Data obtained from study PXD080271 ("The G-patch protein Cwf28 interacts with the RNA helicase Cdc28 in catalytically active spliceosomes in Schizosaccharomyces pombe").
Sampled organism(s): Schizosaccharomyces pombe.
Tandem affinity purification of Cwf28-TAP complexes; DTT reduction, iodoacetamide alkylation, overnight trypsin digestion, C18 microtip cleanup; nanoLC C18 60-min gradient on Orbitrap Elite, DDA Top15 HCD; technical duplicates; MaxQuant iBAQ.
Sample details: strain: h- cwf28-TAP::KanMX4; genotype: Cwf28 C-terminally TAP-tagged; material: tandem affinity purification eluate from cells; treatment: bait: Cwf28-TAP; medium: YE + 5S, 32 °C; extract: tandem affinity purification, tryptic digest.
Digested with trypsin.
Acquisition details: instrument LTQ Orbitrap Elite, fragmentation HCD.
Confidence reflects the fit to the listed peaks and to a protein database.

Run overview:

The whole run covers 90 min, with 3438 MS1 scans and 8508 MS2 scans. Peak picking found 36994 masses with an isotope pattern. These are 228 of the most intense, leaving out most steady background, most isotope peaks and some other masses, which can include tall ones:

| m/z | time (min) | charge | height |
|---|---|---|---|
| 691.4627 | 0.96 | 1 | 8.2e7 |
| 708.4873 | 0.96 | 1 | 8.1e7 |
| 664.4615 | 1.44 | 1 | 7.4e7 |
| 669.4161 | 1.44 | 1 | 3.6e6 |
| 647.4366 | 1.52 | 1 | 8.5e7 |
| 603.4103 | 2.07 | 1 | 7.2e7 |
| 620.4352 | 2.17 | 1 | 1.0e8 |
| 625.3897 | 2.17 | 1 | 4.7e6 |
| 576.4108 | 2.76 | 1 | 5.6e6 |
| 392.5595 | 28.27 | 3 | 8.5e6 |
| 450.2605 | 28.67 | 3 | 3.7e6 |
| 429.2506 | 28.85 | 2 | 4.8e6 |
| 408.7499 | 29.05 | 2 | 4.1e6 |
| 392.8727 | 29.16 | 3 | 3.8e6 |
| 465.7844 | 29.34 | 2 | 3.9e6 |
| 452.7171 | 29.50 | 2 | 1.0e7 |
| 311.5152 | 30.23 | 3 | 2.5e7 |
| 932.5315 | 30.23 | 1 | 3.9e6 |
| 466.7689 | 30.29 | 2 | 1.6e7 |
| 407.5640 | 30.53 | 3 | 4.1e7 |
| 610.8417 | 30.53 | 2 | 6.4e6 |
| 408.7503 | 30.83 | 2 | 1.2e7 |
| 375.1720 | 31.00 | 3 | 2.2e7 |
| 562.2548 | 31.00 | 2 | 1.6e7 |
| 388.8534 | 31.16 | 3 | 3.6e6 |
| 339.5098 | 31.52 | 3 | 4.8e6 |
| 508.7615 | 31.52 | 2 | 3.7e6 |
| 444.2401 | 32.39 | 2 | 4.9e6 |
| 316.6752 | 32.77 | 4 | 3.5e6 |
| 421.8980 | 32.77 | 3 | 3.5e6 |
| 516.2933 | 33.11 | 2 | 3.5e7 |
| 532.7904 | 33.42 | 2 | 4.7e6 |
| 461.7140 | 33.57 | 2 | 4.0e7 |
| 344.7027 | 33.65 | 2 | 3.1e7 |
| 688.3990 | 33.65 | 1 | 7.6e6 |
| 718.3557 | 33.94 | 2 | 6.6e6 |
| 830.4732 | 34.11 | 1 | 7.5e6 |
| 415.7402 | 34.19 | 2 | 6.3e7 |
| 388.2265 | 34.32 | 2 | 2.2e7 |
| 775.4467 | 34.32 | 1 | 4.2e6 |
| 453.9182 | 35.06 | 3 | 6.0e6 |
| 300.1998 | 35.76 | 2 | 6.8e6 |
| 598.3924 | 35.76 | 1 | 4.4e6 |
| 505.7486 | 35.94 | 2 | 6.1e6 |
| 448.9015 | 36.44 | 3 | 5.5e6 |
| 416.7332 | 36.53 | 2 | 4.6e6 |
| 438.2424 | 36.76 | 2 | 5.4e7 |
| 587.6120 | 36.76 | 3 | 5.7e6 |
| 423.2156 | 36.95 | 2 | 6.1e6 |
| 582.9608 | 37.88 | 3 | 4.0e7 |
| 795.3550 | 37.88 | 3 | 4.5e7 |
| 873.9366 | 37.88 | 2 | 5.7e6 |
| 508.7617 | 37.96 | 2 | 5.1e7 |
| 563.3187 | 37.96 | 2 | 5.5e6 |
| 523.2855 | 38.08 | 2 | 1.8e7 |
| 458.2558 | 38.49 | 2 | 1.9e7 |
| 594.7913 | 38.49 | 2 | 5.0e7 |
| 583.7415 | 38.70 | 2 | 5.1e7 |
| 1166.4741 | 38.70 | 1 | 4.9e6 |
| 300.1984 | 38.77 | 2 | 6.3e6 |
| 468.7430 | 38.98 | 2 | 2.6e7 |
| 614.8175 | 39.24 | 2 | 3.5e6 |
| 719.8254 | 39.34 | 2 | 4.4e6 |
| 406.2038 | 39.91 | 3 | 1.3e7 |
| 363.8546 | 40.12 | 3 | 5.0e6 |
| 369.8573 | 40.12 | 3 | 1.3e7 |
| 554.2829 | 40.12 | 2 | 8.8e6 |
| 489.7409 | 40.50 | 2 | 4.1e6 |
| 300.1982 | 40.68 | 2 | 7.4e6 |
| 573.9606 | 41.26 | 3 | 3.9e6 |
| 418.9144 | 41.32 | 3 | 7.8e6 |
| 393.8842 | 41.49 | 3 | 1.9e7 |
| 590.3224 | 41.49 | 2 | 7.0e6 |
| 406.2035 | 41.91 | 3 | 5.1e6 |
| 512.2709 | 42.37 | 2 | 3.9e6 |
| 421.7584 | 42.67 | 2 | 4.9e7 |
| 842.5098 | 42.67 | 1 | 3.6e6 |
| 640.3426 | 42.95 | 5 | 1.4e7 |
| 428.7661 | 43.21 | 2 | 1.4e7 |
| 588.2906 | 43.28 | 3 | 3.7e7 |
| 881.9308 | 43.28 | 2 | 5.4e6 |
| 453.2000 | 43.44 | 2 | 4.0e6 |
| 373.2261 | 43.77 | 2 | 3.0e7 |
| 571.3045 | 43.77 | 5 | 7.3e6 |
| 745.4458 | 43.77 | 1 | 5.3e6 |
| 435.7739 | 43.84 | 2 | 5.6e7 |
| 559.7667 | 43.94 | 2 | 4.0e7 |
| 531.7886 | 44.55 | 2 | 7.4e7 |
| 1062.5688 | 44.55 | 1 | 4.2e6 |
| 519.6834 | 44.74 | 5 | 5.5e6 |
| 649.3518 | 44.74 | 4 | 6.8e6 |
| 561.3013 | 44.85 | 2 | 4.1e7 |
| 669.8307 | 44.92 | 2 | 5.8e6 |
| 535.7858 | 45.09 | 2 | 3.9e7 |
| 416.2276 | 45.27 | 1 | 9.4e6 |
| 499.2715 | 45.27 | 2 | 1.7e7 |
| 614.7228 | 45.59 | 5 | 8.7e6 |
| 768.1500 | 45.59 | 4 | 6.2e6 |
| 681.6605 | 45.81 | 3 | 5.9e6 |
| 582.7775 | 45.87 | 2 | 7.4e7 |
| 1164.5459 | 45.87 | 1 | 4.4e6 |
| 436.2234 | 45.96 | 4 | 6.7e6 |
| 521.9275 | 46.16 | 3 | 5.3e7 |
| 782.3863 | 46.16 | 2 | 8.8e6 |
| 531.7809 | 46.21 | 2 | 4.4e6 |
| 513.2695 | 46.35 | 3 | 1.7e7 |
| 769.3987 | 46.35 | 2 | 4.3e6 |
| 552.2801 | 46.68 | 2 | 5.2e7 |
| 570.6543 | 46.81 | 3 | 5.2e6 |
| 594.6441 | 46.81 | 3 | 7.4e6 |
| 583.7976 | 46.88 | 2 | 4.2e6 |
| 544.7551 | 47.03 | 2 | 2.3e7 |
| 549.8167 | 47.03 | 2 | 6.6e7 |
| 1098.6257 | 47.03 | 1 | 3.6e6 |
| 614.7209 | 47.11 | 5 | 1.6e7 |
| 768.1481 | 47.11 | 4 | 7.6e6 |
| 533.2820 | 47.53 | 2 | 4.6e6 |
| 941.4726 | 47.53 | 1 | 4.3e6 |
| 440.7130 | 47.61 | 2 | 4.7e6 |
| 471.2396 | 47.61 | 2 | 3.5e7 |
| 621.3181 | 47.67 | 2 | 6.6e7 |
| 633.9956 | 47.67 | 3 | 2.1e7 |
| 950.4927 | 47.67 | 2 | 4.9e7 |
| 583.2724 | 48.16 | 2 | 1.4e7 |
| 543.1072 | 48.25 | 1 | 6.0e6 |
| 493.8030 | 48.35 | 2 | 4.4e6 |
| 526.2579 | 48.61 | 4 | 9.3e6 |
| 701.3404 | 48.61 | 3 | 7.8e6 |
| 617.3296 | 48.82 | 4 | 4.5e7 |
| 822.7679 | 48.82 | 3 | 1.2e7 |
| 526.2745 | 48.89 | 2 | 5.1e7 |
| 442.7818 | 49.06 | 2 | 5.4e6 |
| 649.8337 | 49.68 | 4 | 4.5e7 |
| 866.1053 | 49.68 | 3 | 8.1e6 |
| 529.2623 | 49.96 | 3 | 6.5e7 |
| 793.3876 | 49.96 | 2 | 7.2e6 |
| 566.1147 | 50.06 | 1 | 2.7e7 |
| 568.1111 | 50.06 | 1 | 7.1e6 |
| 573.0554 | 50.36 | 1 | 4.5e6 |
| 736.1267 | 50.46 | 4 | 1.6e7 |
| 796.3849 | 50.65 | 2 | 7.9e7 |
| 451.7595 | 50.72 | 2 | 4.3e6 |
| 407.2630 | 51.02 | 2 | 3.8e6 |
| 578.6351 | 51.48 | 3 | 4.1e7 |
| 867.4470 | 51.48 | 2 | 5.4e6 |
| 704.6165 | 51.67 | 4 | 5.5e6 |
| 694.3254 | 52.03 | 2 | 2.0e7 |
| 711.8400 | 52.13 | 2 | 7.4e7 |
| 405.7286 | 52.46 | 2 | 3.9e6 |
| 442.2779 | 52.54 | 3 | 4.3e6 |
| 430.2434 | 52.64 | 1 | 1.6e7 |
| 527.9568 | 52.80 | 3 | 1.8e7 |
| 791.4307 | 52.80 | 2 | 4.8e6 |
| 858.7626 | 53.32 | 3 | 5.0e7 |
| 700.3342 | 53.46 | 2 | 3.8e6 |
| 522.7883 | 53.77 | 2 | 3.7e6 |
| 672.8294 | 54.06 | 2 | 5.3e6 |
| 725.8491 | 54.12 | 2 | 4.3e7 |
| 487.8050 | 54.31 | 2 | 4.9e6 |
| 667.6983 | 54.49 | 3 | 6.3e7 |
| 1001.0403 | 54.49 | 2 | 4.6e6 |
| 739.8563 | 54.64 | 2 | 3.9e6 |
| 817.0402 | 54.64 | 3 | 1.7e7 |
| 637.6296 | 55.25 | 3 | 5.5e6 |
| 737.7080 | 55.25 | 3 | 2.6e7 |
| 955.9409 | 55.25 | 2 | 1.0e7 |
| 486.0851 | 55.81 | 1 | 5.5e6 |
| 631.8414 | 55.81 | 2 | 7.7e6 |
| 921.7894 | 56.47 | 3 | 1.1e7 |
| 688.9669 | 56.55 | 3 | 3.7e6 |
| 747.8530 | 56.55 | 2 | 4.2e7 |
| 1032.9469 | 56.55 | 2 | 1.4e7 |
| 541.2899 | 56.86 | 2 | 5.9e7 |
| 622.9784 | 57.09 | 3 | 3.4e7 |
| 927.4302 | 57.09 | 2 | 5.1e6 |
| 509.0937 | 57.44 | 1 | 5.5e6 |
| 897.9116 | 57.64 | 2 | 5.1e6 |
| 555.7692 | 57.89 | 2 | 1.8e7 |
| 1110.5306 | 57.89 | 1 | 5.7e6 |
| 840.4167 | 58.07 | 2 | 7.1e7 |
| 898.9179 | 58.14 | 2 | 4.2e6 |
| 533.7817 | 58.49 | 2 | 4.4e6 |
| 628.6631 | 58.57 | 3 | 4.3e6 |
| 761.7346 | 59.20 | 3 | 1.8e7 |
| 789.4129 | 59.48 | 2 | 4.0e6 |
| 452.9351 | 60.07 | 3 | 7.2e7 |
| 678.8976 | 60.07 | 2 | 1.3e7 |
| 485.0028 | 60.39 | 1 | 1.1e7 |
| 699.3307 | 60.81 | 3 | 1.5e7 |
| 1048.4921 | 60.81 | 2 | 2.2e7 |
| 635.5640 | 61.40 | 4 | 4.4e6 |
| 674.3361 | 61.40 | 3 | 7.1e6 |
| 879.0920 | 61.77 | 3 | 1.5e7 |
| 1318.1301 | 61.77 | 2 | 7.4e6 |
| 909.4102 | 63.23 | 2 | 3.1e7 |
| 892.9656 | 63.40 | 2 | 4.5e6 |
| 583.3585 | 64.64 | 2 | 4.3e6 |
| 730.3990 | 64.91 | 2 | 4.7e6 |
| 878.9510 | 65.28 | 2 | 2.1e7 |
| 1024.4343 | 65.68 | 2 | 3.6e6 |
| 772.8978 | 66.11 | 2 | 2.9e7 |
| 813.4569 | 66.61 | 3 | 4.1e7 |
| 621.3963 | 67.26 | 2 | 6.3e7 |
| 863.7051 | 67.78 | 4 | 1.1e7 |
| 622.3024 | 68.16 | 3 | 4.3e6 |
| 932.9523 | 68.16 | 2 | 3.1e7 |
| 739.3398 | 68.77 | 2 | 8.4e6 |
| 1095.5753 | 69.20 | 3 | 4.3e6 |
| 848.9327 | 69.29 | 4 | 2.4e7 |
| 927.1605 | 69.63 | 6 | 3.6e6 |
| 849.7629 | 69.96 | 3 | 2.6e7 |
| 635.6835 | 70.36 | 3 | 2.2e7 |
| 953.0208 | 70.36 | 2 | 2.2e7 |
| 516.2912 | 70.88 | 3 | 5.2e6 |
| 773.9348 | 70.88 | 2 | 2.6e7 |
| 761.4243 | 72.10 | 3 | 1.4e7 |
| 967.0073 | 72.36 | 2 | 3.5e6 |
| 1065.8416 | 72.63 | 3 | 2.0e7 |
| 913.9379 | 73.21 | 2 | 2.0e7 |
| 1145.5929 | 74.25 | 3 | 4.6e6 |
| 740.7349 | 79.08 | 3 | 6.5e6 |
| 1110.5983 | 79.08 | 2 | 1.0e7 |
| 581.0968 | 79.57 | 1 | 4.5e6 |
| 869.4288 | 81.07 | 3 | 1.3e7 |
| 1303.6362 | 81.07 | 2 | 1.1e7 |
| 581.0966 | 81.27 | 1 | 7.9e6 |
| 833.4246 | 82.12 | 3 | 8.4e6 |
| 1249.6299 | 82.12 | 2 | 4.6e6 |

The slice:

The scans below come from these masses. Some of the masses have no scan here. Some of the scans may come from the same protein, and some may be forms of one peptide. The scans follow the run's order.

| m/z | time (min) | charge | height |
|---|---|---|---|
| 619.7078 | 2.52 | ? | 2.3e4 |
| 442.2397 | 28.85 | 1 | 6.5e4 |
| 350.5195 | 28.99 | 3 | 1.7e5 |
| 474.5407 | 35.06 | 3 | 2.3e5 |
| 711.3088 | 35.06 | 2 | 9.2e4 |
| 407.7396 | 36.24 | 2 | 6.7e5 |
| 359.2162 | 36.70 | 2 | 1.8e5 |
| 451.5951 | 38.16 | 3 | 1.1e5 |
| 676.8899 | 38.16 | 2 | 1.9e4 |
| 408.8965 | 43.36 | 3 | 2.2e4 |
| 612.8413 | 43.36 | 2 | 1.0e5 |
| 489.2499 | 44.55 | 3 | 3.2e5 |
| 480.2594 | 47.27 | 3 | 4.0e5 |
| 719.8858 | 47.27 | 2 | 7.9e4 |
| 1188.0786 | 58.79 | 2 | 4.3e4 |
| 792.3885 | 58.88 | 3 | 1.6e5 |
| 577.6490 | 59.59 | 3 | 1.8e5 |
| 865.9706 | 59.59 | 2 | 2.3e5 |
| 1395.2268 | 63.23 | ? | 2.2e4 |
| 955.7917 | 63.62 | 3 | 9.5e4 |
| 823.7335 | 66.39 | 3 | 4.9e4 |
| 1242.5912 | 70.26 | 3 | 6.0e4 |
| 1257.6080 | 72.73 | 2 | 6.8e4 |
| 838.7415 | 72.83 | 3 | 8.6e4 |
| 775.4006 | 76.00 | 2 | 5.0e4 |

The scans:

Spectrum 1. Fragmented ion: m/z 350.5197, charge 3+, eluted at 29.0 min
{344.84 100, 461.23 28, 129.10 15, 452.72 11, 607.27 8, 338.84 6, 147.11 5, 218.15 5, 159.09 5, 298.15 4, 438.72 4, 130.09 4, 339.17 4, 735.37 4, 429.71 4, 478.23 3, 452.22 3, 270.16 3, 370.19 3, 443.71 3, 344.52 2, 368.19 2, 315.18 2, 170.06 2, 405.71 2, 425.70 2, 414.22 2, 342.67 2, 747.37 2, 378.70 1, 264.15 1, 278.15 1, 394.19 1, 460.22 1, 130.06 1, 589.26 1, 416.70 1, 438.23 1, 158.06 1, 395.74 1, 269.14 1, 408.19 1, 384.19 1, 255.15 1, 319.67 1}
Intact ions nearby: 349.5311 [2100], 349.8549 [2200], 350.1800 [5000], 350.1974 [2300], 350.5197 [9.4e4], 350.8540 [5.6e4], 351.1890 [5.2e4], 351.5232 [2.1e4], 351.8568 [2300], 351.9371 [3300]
Ranking:
#1 KWKEEMAK [99%]
Assignments: 129.10: y1-18, 130.09: y1-17, 147.11: y1, 159.09: imm. W, 218.15: y2, 278.15: b4-17^2, 298.15: b2-17, 315.18: b2, 342.67: b5-17^2, 344.52: precursor-18^3, 344.84: precursor-17^3, 368.19: y6^2, 408.19: b6-17^2, 416.70: b6^2, 443.71: b7-17^2, 452.22: b7^2, 452.72: y7-17^2, 460.22: y4-18, 461.23: y7^2, 478.23: y4, 589.26: y5-18, 607.27: y5, 735.37: y6

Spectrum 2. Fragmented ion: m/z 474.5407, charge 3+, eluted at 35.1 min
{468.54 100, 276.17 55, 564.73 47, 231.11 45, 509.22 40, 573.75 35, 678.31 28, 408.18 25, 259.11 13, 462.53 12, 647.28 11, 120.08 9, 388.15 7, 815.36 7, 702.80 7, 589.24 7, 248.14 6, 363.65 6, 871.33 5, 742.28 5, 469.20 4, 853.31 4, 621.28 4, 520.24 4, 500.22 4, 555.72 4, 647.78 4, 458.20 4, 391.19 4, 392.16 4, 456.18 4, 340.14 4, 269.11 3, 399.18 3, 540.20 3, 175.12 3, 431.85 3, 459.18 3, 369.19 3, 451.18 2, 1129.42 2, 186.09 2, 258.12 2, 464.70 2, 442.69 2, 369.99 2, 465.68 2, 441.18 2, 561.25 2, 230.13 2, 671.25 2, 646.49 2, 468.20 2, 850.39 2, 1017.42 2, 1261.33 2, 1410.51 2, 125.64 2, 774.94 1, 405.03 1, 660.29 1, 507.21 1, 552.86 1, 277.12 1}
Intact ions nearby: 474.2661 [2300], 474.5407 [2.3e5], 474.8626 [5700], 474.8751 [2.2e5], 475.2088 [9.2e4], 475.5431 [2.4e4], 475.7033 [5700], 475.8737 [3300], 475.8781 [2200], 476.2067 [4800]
Ranking:
#1 QFEAMHGTEDTR [99%]
Assignments: 120.08: imm. F, 175.12: y1, 248.14: a2, 258.12: b2-18, 259.11: b2-17, 269.11: internal MH, 276.17: y2, 277.12: internal FE, 340.14: internal AMH, 363.65: b6-18^2, 388.15: b3-17, 391.19: y3, 392.16: b7-18^2, 399.18: y7-18^2, 408.18: y7^2, 431.85: y11^3, 442.69: b8-18^2, 458.20: b4-18, 459.18: b4-17, 464.70: y8-18^2, 468.54: precursor-18^3, 500.22: y9-18^2, 507.21: b9-18^2, 509.22: y9^2, 520.24: y4, 573.75: y10^2, 589.24: b5-18, 621.28: y5, 647.28: y11^2, 660.29: y6-18, 678.31: y6, 815.36: y7, 1129.42: b10-17

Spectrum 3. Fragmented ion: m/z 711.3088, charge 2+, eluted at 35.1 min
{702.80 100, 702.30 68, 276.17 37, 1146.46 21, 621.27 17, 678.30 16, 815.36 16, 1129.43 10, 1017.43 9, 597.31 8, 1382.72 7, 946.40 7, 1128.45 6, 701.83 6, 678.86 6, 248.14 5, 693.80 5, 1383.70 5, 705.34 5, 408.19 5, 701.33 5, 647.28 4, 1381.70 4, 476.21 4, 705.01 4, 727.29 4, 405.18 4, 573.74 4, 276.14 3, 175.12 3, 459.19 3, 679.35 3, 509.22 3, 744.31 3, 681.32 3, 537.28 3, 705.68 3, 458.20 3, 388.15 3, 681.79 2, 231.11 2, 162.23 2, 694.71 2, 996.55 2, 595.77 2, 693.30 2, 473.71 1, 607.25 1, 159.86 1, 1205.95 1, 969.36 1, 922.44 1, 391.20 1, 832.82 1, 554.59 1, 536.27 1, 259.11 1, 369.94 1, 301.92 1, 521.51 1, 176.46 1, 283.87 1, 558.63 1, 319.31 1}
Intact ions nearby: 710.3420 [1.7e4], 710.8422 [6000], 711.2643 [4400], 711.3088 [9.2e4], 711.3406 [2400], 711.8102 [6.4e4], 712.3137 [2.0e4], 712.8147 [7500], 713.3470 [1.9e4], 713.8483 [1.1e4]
Same neutral mass as scan 2, in a different charge state and at about the same time. Shared peaks include that scan's y2, y3, y6, y7, y7^2, y9^2, y10^2 and y11^2.
Ranking:
#1 QFEAMHGTEDTR [99%]
Assignments: 175.12: y1, 248.14: a2, 259.11: b2-17, 276.14: b2, 276.17: y2, 388.15: b3-17, 391.20: y3, 405.18: b3, 408.19: y7^2, 458.20: b4-18, 459.19: b4-17, 473.71: y8^2, 476.21: b4, 509.22: y9^2, 573.74: y10^2, 607.25: b5, 647.28: y11^2, 678.30: y6, 702.30: precursor-18^2, 702.80: precursor-17^2, 727.29: b6-17, 744.31: b6, 815.36: y7, 946.40: y8, 1017.43: y9, 1128.45: b10-18, 1129.43: b10-17, 1146.46: b10

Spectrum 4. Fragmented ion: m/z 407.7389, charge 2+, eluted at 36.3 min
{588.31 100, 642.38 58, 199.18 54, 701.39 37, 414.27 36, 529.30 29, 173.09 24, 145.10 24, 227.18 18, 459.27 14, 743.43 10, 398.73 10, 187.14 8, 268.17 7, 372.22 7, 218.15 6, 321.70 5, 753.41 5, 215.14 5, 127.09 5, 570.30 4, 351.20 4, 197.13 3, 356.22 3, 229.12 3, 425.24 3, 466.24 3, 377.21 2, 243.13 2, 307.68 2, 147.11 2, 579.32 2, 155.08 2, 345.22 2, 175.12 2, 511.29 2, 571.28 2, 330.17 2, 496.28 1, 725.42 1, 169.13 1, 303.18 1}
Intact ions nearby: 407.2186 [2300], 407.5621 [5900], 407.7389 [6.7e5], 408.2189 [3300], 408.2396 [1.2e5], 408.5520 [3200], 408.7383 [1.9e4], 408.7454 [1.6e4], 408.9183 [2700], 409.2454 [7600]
Ranking:
#1 ATIDPVAK [99%]
Assignments: 145.10: a2, 147.11: y1, 155.08: b2-18, 169.13: internal PV-28, 173.09: b2, 187.14: internal TI-28, 197.13: internal PV, 215.14: internal TI, 218.15: y2, 229.12: internal ID, 268.17: b3-18, 321.70: y6^2, 330.17: internal TID, 372.22: y7^2, 398.73: precursor-18^2, 414.27: y4, 425.24: internal IDPV, 511.29: y5-18, 529.30: y5, 642.38: y6, 725.42: y7-18, 743.43: y7

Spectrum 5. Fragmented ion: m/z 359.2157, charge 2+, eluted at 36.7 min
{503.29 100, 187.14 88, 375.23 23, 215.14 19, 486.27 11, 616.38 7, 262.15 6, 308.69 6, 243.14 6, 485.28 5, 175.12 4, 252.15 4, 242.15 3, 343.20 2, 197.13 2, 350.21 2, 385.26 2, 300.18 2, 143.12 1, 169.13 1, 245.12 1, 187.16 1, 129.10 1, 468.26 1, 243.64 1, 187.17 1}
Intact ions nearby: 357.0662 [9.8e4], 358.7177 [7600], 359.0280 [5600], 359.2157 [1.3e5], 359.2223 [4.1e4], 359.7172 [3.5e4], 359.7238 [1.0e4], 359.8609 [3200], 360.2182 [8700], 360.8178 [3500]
Ranking:
#1 TIASGLR [50%]
Assignments: 175.12: y1, 187.14: a2, 197.13: b2-18, 215.14: b2, 243.14: y5-18^2, 243.64: y5-17^2, 252.15: y5^2, 300.18: y6-17^2, 308.69: y6^2, 350.21: precursor-18^2, 485.28: y5-18, 486.27: y5-17, 503.29: y5, 616.38: y6

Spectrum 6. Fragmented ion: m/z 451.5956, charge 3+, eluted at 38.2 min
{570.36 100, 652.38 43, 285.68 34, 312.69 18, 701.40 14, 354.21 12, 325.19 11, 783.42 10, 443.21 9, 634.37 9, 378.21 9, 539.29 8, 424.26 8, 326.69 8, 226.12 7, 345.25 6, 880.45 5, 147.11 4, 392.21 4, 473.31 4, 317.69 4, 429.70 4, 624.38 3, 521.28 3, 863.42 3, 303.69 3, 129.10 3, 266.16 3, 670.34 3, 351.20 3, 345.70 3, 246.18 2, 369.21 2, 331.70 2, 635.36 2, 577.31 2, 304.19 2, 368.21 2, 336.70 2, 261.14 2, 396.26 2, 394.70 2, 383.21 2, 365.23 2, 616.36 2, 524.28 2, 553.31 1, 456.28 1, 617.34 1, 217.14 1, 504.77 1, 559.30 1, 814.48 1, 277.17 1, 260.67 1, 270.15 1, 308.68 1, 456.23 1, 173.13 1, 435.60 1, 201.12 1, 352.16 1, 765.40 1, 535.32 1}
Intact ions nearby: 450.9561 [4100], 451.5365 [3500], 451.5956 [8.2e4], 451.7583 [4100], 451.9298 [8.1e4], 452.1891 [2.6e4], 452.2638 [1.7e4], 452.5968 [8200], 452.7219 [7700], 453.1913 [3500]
Ranking:
#1 KHVSSLMPQVVK [99%]
Assignments: 129.10: y1-18, 147.11: y1, 173.13: y3^2, 201.12: internal SL, 226.12: internal PQ, 246.18: y2, 261.14: b5-18^2, 266.16: b2, 270.15: b5^2, 277.17: y5-17^2, 285.68: y5^2, 317.69: b6-18^2, 325.19: internal PQV, 326.69: b6^2, 345.25: y3, 351.20: y6^2, 365.23: b3, 383.21: b7-18^2, 392.21: b7^2, 424.26: internal PQVV, 456.23: internal MPQV, 456.28: y4-17, 473.31: y4, 504.77: b9^2, 521.28: b5-18, 539.29: b5, 570.36: y5, 624.38: a6, 634.37: b6-18, 652.38: b6, 701.40: y6, 765.40: b7-18, 783.42: b7, 814.48: y7

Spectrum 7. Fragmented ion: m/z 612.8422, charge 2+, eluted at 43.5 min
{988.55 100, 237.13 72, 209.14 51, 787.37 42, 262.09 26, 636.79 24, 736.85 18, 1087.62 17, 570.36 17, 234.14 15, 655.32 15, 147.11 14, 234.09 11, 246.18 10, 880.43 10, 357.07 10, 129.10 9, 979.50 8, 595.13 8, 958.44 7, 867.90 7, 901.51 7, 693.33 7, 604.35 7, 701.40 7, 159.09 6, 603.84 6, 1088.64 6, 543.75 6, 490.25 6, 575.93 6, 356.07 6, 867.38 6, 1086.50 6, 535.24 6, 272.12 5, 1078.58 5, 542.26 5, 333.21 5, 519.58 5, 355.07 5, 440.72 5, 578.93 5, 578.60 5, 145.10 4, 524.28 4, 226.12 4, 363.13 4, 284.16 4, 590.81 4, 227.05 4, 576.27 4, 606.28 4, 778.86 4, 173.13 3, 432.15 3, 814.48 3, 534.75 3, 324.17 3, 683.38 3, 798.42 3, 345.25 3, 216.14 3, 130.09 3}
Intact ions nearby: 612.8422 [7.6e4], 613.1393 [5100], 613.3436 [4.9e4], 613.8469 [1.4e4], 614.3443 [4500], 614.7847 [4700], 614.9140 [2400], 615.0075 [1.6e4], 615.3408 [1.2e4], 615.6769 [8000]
Against scan 6, the neutral mass is about 128.10 Da lighter. The peaks in common include scan 6's y1, y2, y3, y5, y6 and y7. Moved by the same mass, divided by the ion's charge: scan 6's b3 to 237.13 (b2 here), b6 to 524.28 (b5 here), b7 to 655.32 (b6 here), b9^2 to 440.72 (b8^2 here).
Ranking:
#1 HVSSLMPQVVK [99%]
Assignments: 129.10: y1-18, 130.09: y1-17, 147.11: y1, 209.14: a2, 226.12: internal PQ, 237.13: b2, 246.18: y2, 324.17: b3, 345.25: y3, 440.72: b8^2, 490.25: b9^2, 524.28: b5, 570.36: y5, 655.32: b6, 701.40: y6, 814.48: y7, 880.43: b8, 901.51: y8, 979.50: b9, 988.55: y9, 1078.58: b10, 1087.62: y10

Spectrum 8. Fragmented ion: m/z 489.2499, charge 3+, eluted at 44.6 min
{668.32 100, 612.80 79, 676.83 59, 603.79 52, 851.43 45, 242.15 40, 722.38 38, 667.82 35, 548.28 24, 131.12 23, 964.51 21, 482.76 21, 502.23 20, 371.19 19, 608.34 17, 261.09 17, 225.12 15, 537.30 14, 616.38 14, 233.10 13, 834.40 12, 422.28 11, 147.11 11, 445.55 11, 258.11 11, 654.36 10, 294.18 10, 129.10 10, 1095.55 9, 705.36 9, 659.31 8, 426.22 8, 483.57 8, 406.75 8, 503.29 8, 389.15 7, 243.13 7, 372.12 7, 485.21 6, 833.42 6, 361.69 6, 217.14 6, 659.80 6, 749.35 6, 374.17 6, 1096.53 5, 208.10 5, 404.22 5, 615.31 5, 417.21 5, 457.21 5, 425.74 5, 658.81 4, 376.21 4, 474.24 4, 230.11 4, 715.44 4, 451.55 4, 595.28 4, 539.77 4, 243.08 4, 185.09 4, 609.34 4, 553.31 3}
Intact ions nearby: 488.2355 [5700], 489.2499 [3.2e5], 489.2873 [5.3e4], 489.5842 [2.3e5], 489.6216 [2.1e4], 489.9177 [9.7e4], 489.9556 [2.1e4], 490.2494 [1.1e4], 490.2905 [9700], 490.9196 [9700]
Ranking:
#1 IQEMIENADKFK [99%]
Assignments: 129.10: y1-18, 147.11: y1, 225.12: b2-17, 230.11: internal QE-28, 233.10: internal EM-28, 242.15: b2, 243.08: internal EM-18, 243.13: internal IE, 258.11: internal QE, 261.09: internal EM, 294.18: y2, 361.69: y6^2, 371.19: b3, 374.17: internal EMI, 389.15: internal QEM, 417.21: y7-18^2, 422.28: y3, 426.22: y7^2, 451.55: y11^3, 474.24: a4, 482.76: y8^2, 483.57: precursor-17^3, 485.21: b4-17, 502.23: b4, 537.30: y4, 539.77: y9-17^2, 548.28: y9^2, 603.79: y10-18^2, 608.34: y5, 612.80: y10^2, 615.31: b5, 667.82: y11-18^2, 668.32: y11-17^2, 676.83: y11^2, 705.36: y6-17, 722.38: y6, 833.42: y7-18, 834.40: y7-17, 851.43: y7, 964.51: y8, 1095.55: y9
Likely interfering peptide: GRLPETPVIVQTR [z=3] - 503.29: y4, 553.31: b5, 616.38: y5, 654.36: b6

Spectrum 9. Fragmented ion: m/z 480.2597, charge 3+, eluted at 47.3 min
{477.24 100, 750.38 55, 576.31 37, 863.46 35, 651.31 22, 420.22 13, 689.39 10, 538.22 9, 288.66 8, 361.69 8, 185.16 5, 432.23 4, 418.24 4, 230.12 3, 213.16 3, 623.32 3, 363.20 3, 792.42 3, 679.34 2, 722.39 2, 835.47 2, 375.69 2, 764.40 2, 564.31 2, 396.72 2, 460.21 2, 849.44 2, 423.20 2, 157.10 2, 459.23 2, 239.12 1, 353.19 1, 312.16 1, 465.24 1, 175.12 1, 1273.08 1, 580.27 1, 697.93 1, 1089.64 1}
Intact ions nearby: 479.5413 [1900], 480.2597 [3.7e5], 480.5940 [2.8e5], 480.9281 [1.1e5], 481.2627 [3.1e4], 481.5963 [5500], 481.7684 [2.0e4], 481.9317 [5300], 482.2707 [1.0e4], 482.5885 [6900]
Ranking:
#1 ADVHDIVLVGGSTR [99%]
Assignments: 157.10: internal VG, 175.12: y1, 185.16: internal IV-28, 213.16: internal IV, 230.12: y5-18^2, 239.12: y5^2, 288.66: y6^2, 363.20: y3, 375.69: b7^2, 418.24: y12^3, 420.22: y4, 423.20: b4, 432.23: b8^2, 459.23: y5-18, 460.21: y5-17, 465.24: internal VHDI, 477.24: y5, 538.22: b5, 576.31: y6, 623.32: a6, 651.31: b6, 689.39: y7, 750.38: b7, 835.47: a8, 863.46: b8

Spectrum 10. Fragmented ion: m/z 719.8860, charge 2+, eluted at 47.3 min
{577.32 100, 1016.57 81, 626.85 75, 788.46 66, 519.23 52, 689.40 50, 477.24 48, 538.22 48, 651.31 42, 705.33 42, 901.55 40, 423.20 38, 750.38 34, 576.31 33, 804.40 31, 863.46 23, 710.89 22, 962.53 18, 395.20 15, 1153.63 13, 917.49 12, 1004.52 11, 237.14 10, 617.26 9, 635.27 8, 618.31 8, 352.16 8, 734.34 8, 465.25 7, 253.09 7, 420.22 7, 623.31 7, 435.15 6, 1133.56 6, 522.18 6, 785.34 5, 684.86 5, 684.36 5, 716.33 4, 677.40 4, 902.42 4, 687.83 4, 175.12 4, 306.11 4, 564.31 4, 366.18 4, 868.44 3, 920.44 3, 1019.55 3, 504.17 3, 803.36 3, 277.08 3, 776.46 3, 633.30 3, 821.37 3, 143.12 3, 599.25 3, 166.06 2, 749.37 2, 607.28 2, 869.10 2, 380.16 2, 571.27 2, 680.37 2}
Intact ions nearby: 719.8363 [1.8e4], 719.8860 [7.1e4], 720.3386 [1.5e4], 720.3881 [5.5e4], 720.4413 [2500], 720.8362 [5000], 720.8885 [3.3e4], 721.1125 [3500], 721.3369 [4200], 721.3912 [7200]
The same neutral mass as scan 9, at another charge and at about the same time. The peaks in common include scan 9's b6, b7, b8, y1, y4, y5, y6 and y7.
Ranking:
#1 ADVHDIVLVGGSTR [99%]
Assignments: 175.12: y1, 237.14: internal VH, 253.09: internal HD, 352.16: internal DVH, 366.18: internal HDI, 395.20: a4, 420.22: y4, 423.20: b4, 465.25: internal VHDI, 477.24: y5, 538.22: b5, 576.31: y6, 577.32: y11^2, 623.31: a6, 626.85: y12^2, 633.30: b6-18, 651.31: b6, 689.40: y7, 710.89: precursor-18^2, 750.38: b7, 788.46: y8, 863.46: b8, 901.55: y9, 962.53: b9, 1016.57: y10, 1019.55: b10, 1153.63: y11

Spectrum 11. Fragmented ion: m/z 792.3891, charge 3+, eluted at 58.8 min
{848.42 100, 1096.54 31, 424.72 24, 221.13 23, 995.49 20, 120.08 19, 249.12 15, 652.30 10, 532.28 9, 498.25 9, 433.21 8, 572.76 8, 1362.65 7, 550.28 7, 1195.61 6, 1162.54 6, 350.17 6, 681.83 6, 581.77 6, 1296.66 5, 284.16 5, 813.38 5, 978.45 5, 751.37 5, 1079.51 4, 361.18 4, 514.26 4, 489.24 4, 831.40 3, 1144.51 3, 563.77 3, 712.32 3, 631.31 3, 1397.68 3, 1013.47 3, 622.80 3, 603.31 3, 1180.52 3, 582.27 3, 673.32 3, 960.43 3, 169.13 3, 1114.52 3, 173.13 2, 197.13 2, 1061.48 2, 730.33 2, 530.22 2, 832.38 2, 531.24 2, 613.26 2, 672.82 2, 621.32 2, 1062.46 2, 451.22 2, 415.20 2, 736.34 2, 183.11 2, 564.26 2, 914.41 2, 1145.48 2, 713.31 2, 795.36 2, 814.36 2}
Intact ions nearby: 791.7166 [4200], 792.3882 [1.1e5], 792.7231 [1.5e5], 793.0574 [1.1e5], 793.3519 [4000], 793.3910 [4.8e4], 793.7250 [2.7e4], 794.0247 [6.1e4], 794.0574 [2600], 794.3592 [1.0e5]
Ranking:
#1 TFTTVADNQTTVTFPVYQGER [99%]
Assignments: 120.08: imm. F, 169.13: internal PV-28, 197.13: internal PV, 221.13: a2, 249.12: b2, 350.17: b3, 361.18: y3, 424.72: y7^2, 433.21: b4-18, 451.22: b4, 489.24: y4, 498.25: y8^2, 532.28: b5-18, 550.28: b5, 603.31: b6-18, 621.32: b6, 652.30: y5, 751.37: y6, 831.40: y7-17, 832.38: b8-18, 848.42: y7, 960.43: b9-18, 978.45: b9, 995.49: y8, 1061.48: b10-18, 1096.54: y9, 1162.54: b11-18, 1195.61: y10, 1296.66: y11, 1362.65: b13-18

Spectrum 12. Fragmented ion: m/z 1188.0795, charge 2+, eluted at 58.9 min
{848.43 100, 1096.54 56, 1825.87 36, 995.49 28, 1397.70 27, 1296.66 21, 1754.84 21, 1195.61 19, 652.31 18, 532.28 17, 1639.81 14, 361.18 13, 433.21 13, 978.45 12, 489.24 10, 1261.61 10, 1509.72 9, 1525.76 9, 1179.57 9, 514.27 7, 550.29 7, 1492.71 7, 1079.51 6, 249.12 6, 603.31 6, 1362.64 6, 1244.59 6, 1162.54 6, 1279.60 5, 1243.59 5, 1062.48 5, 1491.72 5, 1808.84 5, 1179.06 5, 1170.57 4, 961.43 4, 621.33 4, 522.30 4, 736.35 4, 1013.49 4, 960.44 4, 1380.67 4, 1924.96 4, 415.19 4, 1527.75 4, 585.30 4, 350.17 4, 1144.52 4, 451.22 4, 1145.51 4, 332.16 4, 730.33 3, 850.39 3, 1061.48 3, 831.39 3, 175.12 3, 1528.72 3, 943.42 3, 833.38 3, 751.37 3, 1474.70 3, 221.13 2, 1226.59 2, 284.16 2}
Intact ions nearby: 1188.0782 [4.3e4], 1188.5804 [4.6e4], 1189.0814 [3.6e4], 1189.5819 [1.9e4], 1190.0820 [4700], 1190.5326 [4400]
Same neutral mass as scan 11, at another charge and at about the same time. Recurring here: scan 11's y4, y5, y6, y7, y8, y9, y10 and y11.
Ranking:
#1 TFTTVADNQTTVTFPVYQGER [99%]
Assignments: 175.12: y1, 221.13: a2, 249.12: b2, 332.16: b3-18, 350.17: b3, 361.18: y3, 433.21: b4-18, 451.22: b4, 489.24: y4, 522.30: a5, 532.28: b5-18, 550.29: b5, 603.31: b6-18, 621.33: b6, 652.31: y5, 736.35: b7, 751.37: y6, 833.38: b8-17, 848.43: y7, 850.39: b8, 960.44: b9-18, 961.43: b9-17, 978.45: b9, 995.49: y8, 1013.49: y18^2, 1061.48: b10-18, 1062.48: b10-17, 1079.51: b10, 1096.54: y9, 1162.54: b11-18, 1179.06: precursor-18^2, 1179.57: precursor-17^2, 1195.61: y10, 1261.61: b12-18, 1279.60: b12, 1296.66: y11, 1362.64: b13-18, 1380.67: b13, 1397.70: y12, 1509.72: b14-18, 1525.76: y13, 1527.75: b14, 1639.81: y14, 1754.84: y15, 1808.84: y16-17, 1825.87: y16, 1924.96: y17

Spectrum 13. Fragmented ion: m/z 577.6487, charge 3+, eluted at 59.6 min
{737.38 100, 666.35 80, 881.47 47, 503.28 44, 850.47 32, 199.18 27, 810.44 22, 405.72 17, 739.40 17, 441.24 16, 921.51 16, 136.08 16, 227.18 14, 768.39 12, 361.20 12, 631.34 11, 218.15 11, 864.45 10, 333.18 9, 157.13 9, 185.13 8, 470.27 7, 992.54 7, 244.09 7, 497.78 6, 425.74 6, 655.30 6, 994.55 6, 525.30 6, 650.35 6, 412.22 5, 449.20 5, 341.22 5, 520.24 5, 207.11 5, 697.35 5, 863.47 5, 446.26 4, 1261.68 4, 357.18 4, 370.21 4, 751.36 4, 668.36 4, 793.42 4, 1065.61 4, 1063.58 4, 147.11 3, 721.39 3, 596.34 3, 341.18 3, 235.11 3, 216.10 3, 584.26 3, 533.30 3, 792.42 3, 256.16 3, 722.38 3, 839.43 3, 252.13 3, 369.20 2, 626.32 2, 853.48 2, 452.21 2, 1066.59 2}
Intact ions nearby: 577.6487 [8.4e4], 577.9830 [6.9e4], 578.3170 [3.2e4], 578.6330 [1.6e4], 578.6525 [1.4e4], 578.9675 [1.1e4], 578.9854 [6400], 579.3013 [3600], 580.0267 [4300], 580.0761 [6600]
Ranking:
#1 IINEPTAAAIAYGLDAK [99%]
Assignments: 136.08: imm. Y, 147.11: y1, 157.13: internal AI-28, 185.13: internal AI, 199.18: a2, 207.11: internal AY-28, 216.10: internal NE-28, 218.15: y2, 227.18: b2, 235.11: internal AY, 244.09: internal NE, 256.16: internal AAI, 333.18: y3, 341.18: internal PTAA, 341.22: b3, 357.18: internal INE, 369.20: y7^2, 412.22: internal PTAAA, 425.74: y8^2, 446.26: y4, 449.20: internal YGLD, 470.27: b4, 503.28: y5, 525.30: internal PTAAAI, 631.34: y13^2, 650.35: b6-18, 666.35: y6, 668.36: b6, 721.39: b7-18, 737.38: y7, 739.40: b7, 792.42: b8-18, 793.42: b8-17, 810.44: b8, 850.47: y8, 853.48: a9, 863.47: b9-18, 864.45: b9-17, 881.47: b9, 921.51: y9, 992.54: y10, 994.55: b10, 1063.58: y11, 1261.68: y13

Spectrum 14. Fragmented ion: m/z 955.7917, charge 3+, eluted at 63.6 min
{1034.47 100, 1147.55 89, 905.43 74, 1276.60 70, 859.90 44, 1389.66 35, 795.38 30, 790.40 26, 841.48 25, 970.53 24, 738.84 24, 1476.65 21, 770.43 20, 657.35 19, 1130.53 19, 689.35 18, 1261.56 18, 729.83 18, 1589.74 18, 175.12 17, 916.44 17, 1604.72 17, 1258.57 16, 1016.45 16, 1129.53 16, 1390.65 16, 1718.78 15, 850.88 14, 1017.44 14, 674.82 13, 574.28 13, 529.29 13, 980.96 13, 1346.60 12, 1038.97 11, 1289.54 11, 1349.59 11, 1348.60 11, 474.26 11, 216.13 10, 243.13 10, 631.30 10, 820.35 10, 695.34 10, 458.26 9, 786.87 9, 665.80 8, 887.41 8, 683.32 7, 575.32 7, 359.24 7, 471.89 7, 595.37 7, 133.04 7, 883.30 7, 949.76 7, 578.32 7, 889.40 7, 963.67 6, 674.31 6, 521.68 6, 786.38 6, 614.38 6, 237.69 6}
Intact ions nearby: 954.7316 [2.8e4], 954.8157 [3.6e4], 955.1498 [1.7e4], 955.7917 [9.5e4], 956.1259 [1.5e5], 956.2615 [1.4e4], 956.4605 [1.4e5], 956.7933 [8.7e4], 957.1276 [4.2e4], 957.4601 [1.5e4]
Ranking:
#1 SKIEAQLAEC(+57.02)MSQLELEDTNTDALR [99%]
Assignments: 133.04: imm. C(cam), 175.12: y1, 216.13: b2, 243.13: internal IE, 359.24: y3, 458.26: b4, 474.26: y4, 529.29: b5, 574.28: y10^2, 575.32: y5, 631.30: b11^2, 657.35: b6, 665.80: b12-18^2, 674.82: b12^2, 689.35: y6, 695.34: y12^2, 729.83: b13-18^2, 738.84: b13^2, 770.43: b7, 786.38: b14-18^2, 786.87: b14-17^2, 790.40: y7, 795.38: b14^2, 841.48: b8, 850.88: b15-18^2, 859.90: b15^2, 887.41: y8-18, 905.43: y8, 916.44: b16^2, 970.53: b9, 980.96: b17^2, 1016.45: y9-18, 1017.44: y9-17, 1034.47: y9, 1129.53: y10-18, 1130.53: y10-17, 1147.55: y10, 1258.57: y11-18, 1261.56: b11, 1276.60: y11, 1348.60: b12, 1389.66: y12, 1476.65: b13, 1589.74: b14, 1718.78: b15

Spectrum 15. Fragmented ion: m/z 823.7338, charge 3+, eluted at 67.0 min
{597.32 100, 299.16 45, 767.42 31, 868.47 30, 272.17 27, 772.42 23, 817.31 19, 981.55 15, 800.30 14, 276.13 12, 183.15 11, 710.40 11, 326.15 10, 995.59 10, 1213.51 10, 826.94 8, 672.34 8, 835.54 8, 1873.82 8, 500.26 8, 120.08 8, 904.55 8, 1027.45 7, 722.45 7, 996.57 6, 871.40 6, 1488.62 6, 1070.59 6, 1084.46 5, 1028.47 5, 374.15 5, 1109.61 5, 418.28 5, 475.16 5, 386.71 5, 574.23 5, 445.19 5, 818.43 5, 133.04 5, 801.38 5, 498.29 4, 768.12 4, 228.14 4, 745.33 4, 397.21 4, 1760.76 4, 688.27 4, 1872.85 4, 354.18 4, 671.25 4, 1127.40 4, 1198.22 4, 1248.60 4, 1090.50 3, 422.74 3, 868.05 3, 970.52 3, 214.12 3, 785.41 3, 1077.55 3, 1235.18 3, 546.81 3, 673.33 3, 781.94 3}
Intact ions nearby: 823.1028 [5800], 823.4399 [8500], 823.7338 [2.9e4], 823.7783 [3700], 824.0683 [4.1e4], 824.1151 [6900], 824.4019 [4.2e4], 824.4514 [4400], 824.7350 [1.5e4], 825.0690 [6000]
Ranking:
#1 VNC(+57.02)AENEPLGEFQLTGIPPMPR [99%]
Assignments: 120.08: imm. F, 133.04: imm. C(cam), 214.12: b2, 272.17: y2, 276.13: internal FQ, 299.16: y5^2, 326.15: internal PPM, 374.15: b3, 397.21: internal EPLG, 445.19: b4, 475.16: internal NC(+57.02)AE, 500.26: y4, 574.23: b5, 597.32: y5, 671.25: b6-17, 688.27: b6, 710.40: y6, 767.42: y7, 800.30: b7-17, 817.31: b7, 818.43: y15-17^2, 826.94: y15^2, 868.47: y8, 981.55: y9, 1027.45: b9, 1084.46: b10, 1109.61: y10, 1213.51: b11, 1488.62: b13, 1872.85: b17

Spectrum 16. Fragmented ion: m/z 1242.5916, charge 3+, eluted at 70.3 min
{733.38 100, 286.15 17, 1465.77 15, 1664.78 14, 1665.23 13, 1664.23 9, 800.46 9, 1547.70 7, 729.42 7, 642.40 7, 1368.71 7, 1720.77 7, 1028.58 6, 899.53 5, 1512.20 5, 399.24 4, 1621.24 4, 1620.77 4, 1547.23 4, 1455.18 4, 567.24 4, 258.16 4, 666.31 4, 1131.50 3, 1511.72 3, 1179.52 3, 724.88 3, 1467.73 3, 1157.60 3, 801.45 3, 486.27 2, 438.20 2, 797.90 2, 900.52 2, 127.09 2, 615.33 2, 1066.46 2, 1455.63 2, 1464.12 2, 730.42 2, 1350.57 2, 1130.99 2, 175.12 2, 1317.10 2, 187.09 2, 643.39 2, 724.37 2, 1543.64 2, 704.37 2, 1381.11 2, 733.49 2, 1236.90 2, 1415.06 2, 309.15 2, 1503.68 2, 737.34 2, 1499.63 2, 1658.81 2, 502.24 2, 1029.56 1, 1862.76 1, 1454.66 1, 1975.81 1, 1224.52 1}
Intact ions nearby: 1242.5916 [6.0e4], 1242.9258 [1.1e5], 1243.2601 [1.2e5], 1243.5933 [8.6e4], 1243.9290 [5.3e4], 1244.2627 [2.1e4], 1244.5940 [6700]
Ranking:
#1 VWISFANFEIAHLEDDDEEPPNEEVASPTAVVR [99%]
Assignments: 175.12: y1, 258.16: a2, 286.15: b2, 309.15: internal PPN, 399.24: b3, 438.20: internal EPPN, 486.27: b4, 567.24: internal PPNEE, 615.33: b5-18, 642.40: y6, 666.31: internal PPNEEV, 704.37: b6, 724.37: y14-18^2, 724.88: y14-17^2, 729.42: y7, 733.38: y14^2, 797.90: y15^2, 800.46: y8, 899.53: y9, 1028.58: y10, 1066.46: b18^2, 1130.99: b19^2, 1131.50: b19^2 iso1, 1157.60: y11, 1179.52: b20^2, 1236.90: precursor-17^3, 1368.71: y13, 1454.66: y26^2, 1465.77: y14, 1511.72: y27^2, 1547.23: y28^2, 1620.77: y29^2

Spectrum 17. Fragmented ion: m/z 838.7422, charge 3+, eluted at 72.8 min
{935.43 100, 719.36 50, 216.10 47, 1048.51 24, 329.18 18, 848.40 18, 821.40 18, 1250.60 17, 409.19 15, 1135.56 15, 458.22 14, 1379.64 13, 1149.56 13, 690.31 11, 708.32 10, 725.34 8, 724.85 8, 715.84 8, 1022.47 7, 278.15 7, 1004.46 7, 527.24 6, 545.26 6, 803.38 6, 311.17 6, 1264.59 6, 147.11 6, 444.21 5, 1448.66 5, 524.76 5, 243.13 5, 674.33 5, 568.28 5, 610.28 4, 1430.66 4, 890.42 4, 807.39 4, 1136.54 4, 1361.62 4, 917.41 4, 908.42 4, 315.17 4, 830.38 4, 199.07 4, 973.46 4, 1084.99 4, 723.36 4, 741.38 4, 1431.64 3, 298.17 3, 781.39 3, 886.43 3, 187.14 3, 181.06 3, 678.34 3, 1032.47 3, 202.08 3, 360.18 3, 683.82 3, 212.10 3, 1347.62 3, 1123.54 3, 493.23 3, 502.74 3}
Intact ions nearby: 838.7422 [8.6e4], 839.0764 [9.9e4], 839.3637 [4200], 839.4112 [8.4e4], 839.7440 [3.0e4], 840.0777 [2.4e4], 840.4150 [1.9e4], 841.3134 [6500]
Ranking:
#1 SQLESYISNIETTISEPNVMMK [99%]
Assignments: 147.11: y1, 199.07: b2-17, 202.08: internal SN, 212.10: internal PN, 216.10: b2, 243.13: internal LE, 278.15: y2, 311.17: b3-18, 315.17: internal ISN, 329.18: b3, 360.18: y6^2, 409.19: y3, 444.21: internal SNIE, 458.22: b4, 493.23: internal LESY, 524.76: y9^2, 527.24: b5-18, 545.26: b5, 690.31: b6-18, 708.32: b6, 719.36: y6, 803.38: b7-18, 821.40: b7, 830.38: y7-18, 848.40: y7, 890.42: b8-18, 917.41: y8-18, 935.43: y8, 1004.46: b9-18, 1022.47: b9, 1048.51: y9, 1135.56: b10, 1149.56: y10, 1250.60: y11, 1264.59: b11, 1379.64: y12

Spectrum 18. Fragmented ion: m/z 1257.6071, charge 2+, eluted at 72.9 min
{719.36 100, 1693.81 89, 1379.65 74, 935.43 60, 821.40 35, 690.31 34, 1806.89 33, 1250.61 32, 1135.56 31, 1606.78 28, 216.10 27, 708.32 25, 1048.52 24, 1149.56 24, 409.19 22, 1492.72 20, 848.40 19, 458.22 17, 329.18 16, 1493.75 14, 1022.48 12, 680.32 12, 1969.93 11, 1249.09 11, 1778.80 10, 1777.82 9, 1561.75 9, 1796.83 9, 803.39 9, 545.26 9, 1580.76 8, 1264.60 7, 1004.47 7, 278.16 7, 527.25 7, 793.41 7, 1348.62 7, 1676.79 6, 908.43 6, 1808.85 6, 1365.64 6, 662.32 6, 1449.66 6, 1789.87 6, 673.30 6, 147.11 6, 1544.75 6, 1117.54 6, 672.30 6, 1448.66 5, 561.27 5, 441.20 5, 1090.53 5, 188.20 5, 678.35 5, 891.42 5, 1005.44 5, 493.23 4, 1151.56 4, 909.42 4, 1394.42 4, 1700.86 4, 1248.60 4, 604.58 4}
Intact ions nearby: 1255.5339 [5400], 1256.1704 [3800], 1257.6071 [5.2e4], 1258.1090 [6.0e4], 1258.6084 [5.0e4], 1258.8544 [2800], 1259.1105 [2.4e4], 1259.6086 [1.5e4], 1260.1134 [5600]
The same neutral mass as scan 17, at another charge and at about the same time. Recurring here: scan 17's y3, y6, y7, y8, y9, y10, y11 and y12.
Ranking:
#1 SQLESYISNIETTISEPNVMMK [99%]
Assignments: 147.11: y1, 216.10: b2, 278.16: y2, 329.18: b3, 409.19: y3, 441.20: b4-17, 458.22: b4, 493.23: internal LESY, 527.25: b5-18, 545.26: b5, 680.32: a6, 690.31: b6-18, 708.32: b6, 719.36: y6, 793.41: a7, 803.39: b7-18, 821.40: b7, 848.40: y7, 908.43: b8, 935.43: y8, 1004.47: b9-18, 1005.44: b9-17, 1022.48: b9, 1048.52: y9, 1135.56: b10, 1149.56: y10, 1248.60: precursor-18^2, 1249.09: precursor-17^2, 1250.61: y11, 1264.60: b11, 1348.62: b12-17, 1365.64: b12, 1379.65: y12, 1449.66: b13-17, 1492.72: y13, 1561.75: b14-18, 1606.78: y14, 1676.79: y15-17, 1693.81: y15, 1777.82: b16-18, 1789.87: y16-17, 1806.89: y16

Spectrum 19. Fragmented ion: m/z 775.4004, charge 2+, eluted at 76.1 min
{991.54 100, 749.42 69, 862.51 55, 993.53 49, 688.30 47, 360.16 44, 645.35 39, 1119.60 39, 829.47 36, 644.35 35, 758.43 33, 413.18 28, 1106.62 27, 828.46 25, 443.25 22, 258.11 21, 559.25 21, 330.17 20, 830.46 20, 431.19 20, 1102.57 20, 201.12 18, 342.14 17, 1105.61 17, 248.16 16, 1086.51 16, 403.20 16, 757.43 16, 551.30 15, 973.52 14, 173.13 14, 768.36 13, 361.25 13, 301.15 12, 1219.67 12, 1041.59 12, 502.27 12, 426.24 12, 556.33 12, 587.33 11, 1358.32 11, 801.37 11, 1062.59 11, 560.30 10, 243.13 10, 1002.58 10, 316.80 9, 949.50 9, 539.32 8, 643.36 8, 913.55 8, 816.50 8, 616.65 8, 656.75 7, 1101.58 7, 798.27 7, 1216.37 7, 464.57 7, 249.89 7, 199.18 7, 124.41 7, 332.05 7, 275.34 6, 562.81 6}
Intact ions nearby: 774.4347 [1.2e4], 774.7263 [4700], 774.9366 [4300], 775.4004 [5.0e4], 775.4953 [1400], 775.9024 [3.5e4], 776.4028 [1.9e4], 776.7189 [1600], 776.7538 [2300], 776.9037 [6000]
Ranking:
#1 (-17.03)-QFTAQEISAMVLTK [99%]
Assignments: 173.13: internal IS-28, 201.12: internal IS, 243.13: internal EI, 248.16: y2, 258.11: internal QE, 301.15: internal TAQ, 330.17: internal EIS, 342.14: b3-18, 360.16: b3, 361.25: y3, 403.20: internal ISAM, 413.18: b4-18, 431.19: b4, 551.30: y10-18^2, 559.25: b5, 560.30: y10^2, 688.30: b6, 749.42: y7, 801.37: b7, 862.51: y8, 973.52: y9-18, 991.54: y9, 1101.58: y10-18, 1102.57: y10-17, 1119.60: y10

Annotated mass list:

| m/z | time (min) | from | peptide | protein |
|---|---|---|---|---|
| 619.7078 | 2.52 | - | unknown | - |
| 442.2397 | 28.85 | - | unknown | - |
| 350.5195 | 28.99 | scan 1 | KWKEEMAK | cwf4 |
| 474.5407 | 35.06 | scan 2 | QFEAMHGTEDTR | cwf4 |
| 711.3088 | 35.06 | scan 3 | QFEAMHGTEDTR | cwf4 |
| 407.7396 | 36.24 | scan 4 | ATIDPVAK | sks2 |
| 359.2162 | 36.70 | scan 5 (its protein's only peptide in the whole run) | TIASGLR (uncertain) | syj1, if the peptide is right (rests on one peptide) |
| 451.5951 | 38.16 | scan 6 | KHVSSLMPQVVK | cwf4 |
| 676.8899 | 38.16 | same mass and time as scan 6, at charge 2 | KHVSSLMPQVVK | cwf4 |
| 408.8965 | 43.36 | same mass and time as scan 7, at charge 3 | HVSSLMPQVVK | cwf4 |
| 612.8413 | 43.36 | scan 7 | HVSSLMPQVVK | cwf4 |
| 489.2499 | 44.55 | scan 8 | IQEMIENADKFK | sks2 |
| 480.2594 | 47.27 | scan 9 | ADVHDIVLVGGSTR | sks2 |
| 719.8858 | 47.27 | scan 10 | ADVHDIVLVGGSTR | sks2 |
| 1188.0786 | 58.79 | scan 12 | TFTTVADNQTTVTFPVYQGER | sks2 |
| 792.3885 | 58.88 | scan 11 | TFTTVADNQTTVTFPVYQGER | sks2 |
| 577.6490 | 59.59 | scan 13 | IINEPTAAAIAYGLDAK | sks2 |
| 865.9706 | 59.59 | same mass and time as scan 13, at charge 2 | IINEPTAAAIAYGLDAK | sks2 |
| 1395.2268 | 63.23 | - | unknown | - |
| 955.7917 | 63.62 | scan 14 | SKIEAQLAEC(+57.02)MSQLELEDTNTDALR | sks2 |
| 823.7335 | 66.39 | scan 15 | VNC(+57.02)AENEPLGEFQLTGIPPMPR | sks2 |
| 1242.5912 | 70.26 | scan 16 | VWISFANFEIAHLEDDDEEPPNEEVASPTAVVR | cwf4 |
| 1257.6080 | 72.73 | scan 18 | SQLESYISNIETTISEPNVMMK | sks2 |
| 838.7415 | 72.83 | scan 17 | SQLESYISNIETTISEPNVMMK | sks2 |
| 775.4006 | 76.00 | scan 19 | (-17.03)-QFTAQEISAMVLTK | sks2 |

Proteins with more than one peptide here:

- Scans 1, 2, 3, 6, 7 and 16: 5 peptides of Pre-mRNA-splicing factor cwf4 (cwf4, P87312). These scans cover residues 539-571, 601-624 and 662-669 of its 674 residues.
- Scans 4, 8, 9, 10, 11, 12, 13, 14, 15, 17, 18 and 19: 9 peptides of Ribosome-associated molecular chaperone sks2 (sks2, Q10284). These scans cover residues 115-128, 174-190, 314-321, 331-344, 430-472, 518-529, 543-564 and 571-595 of its 613 residues.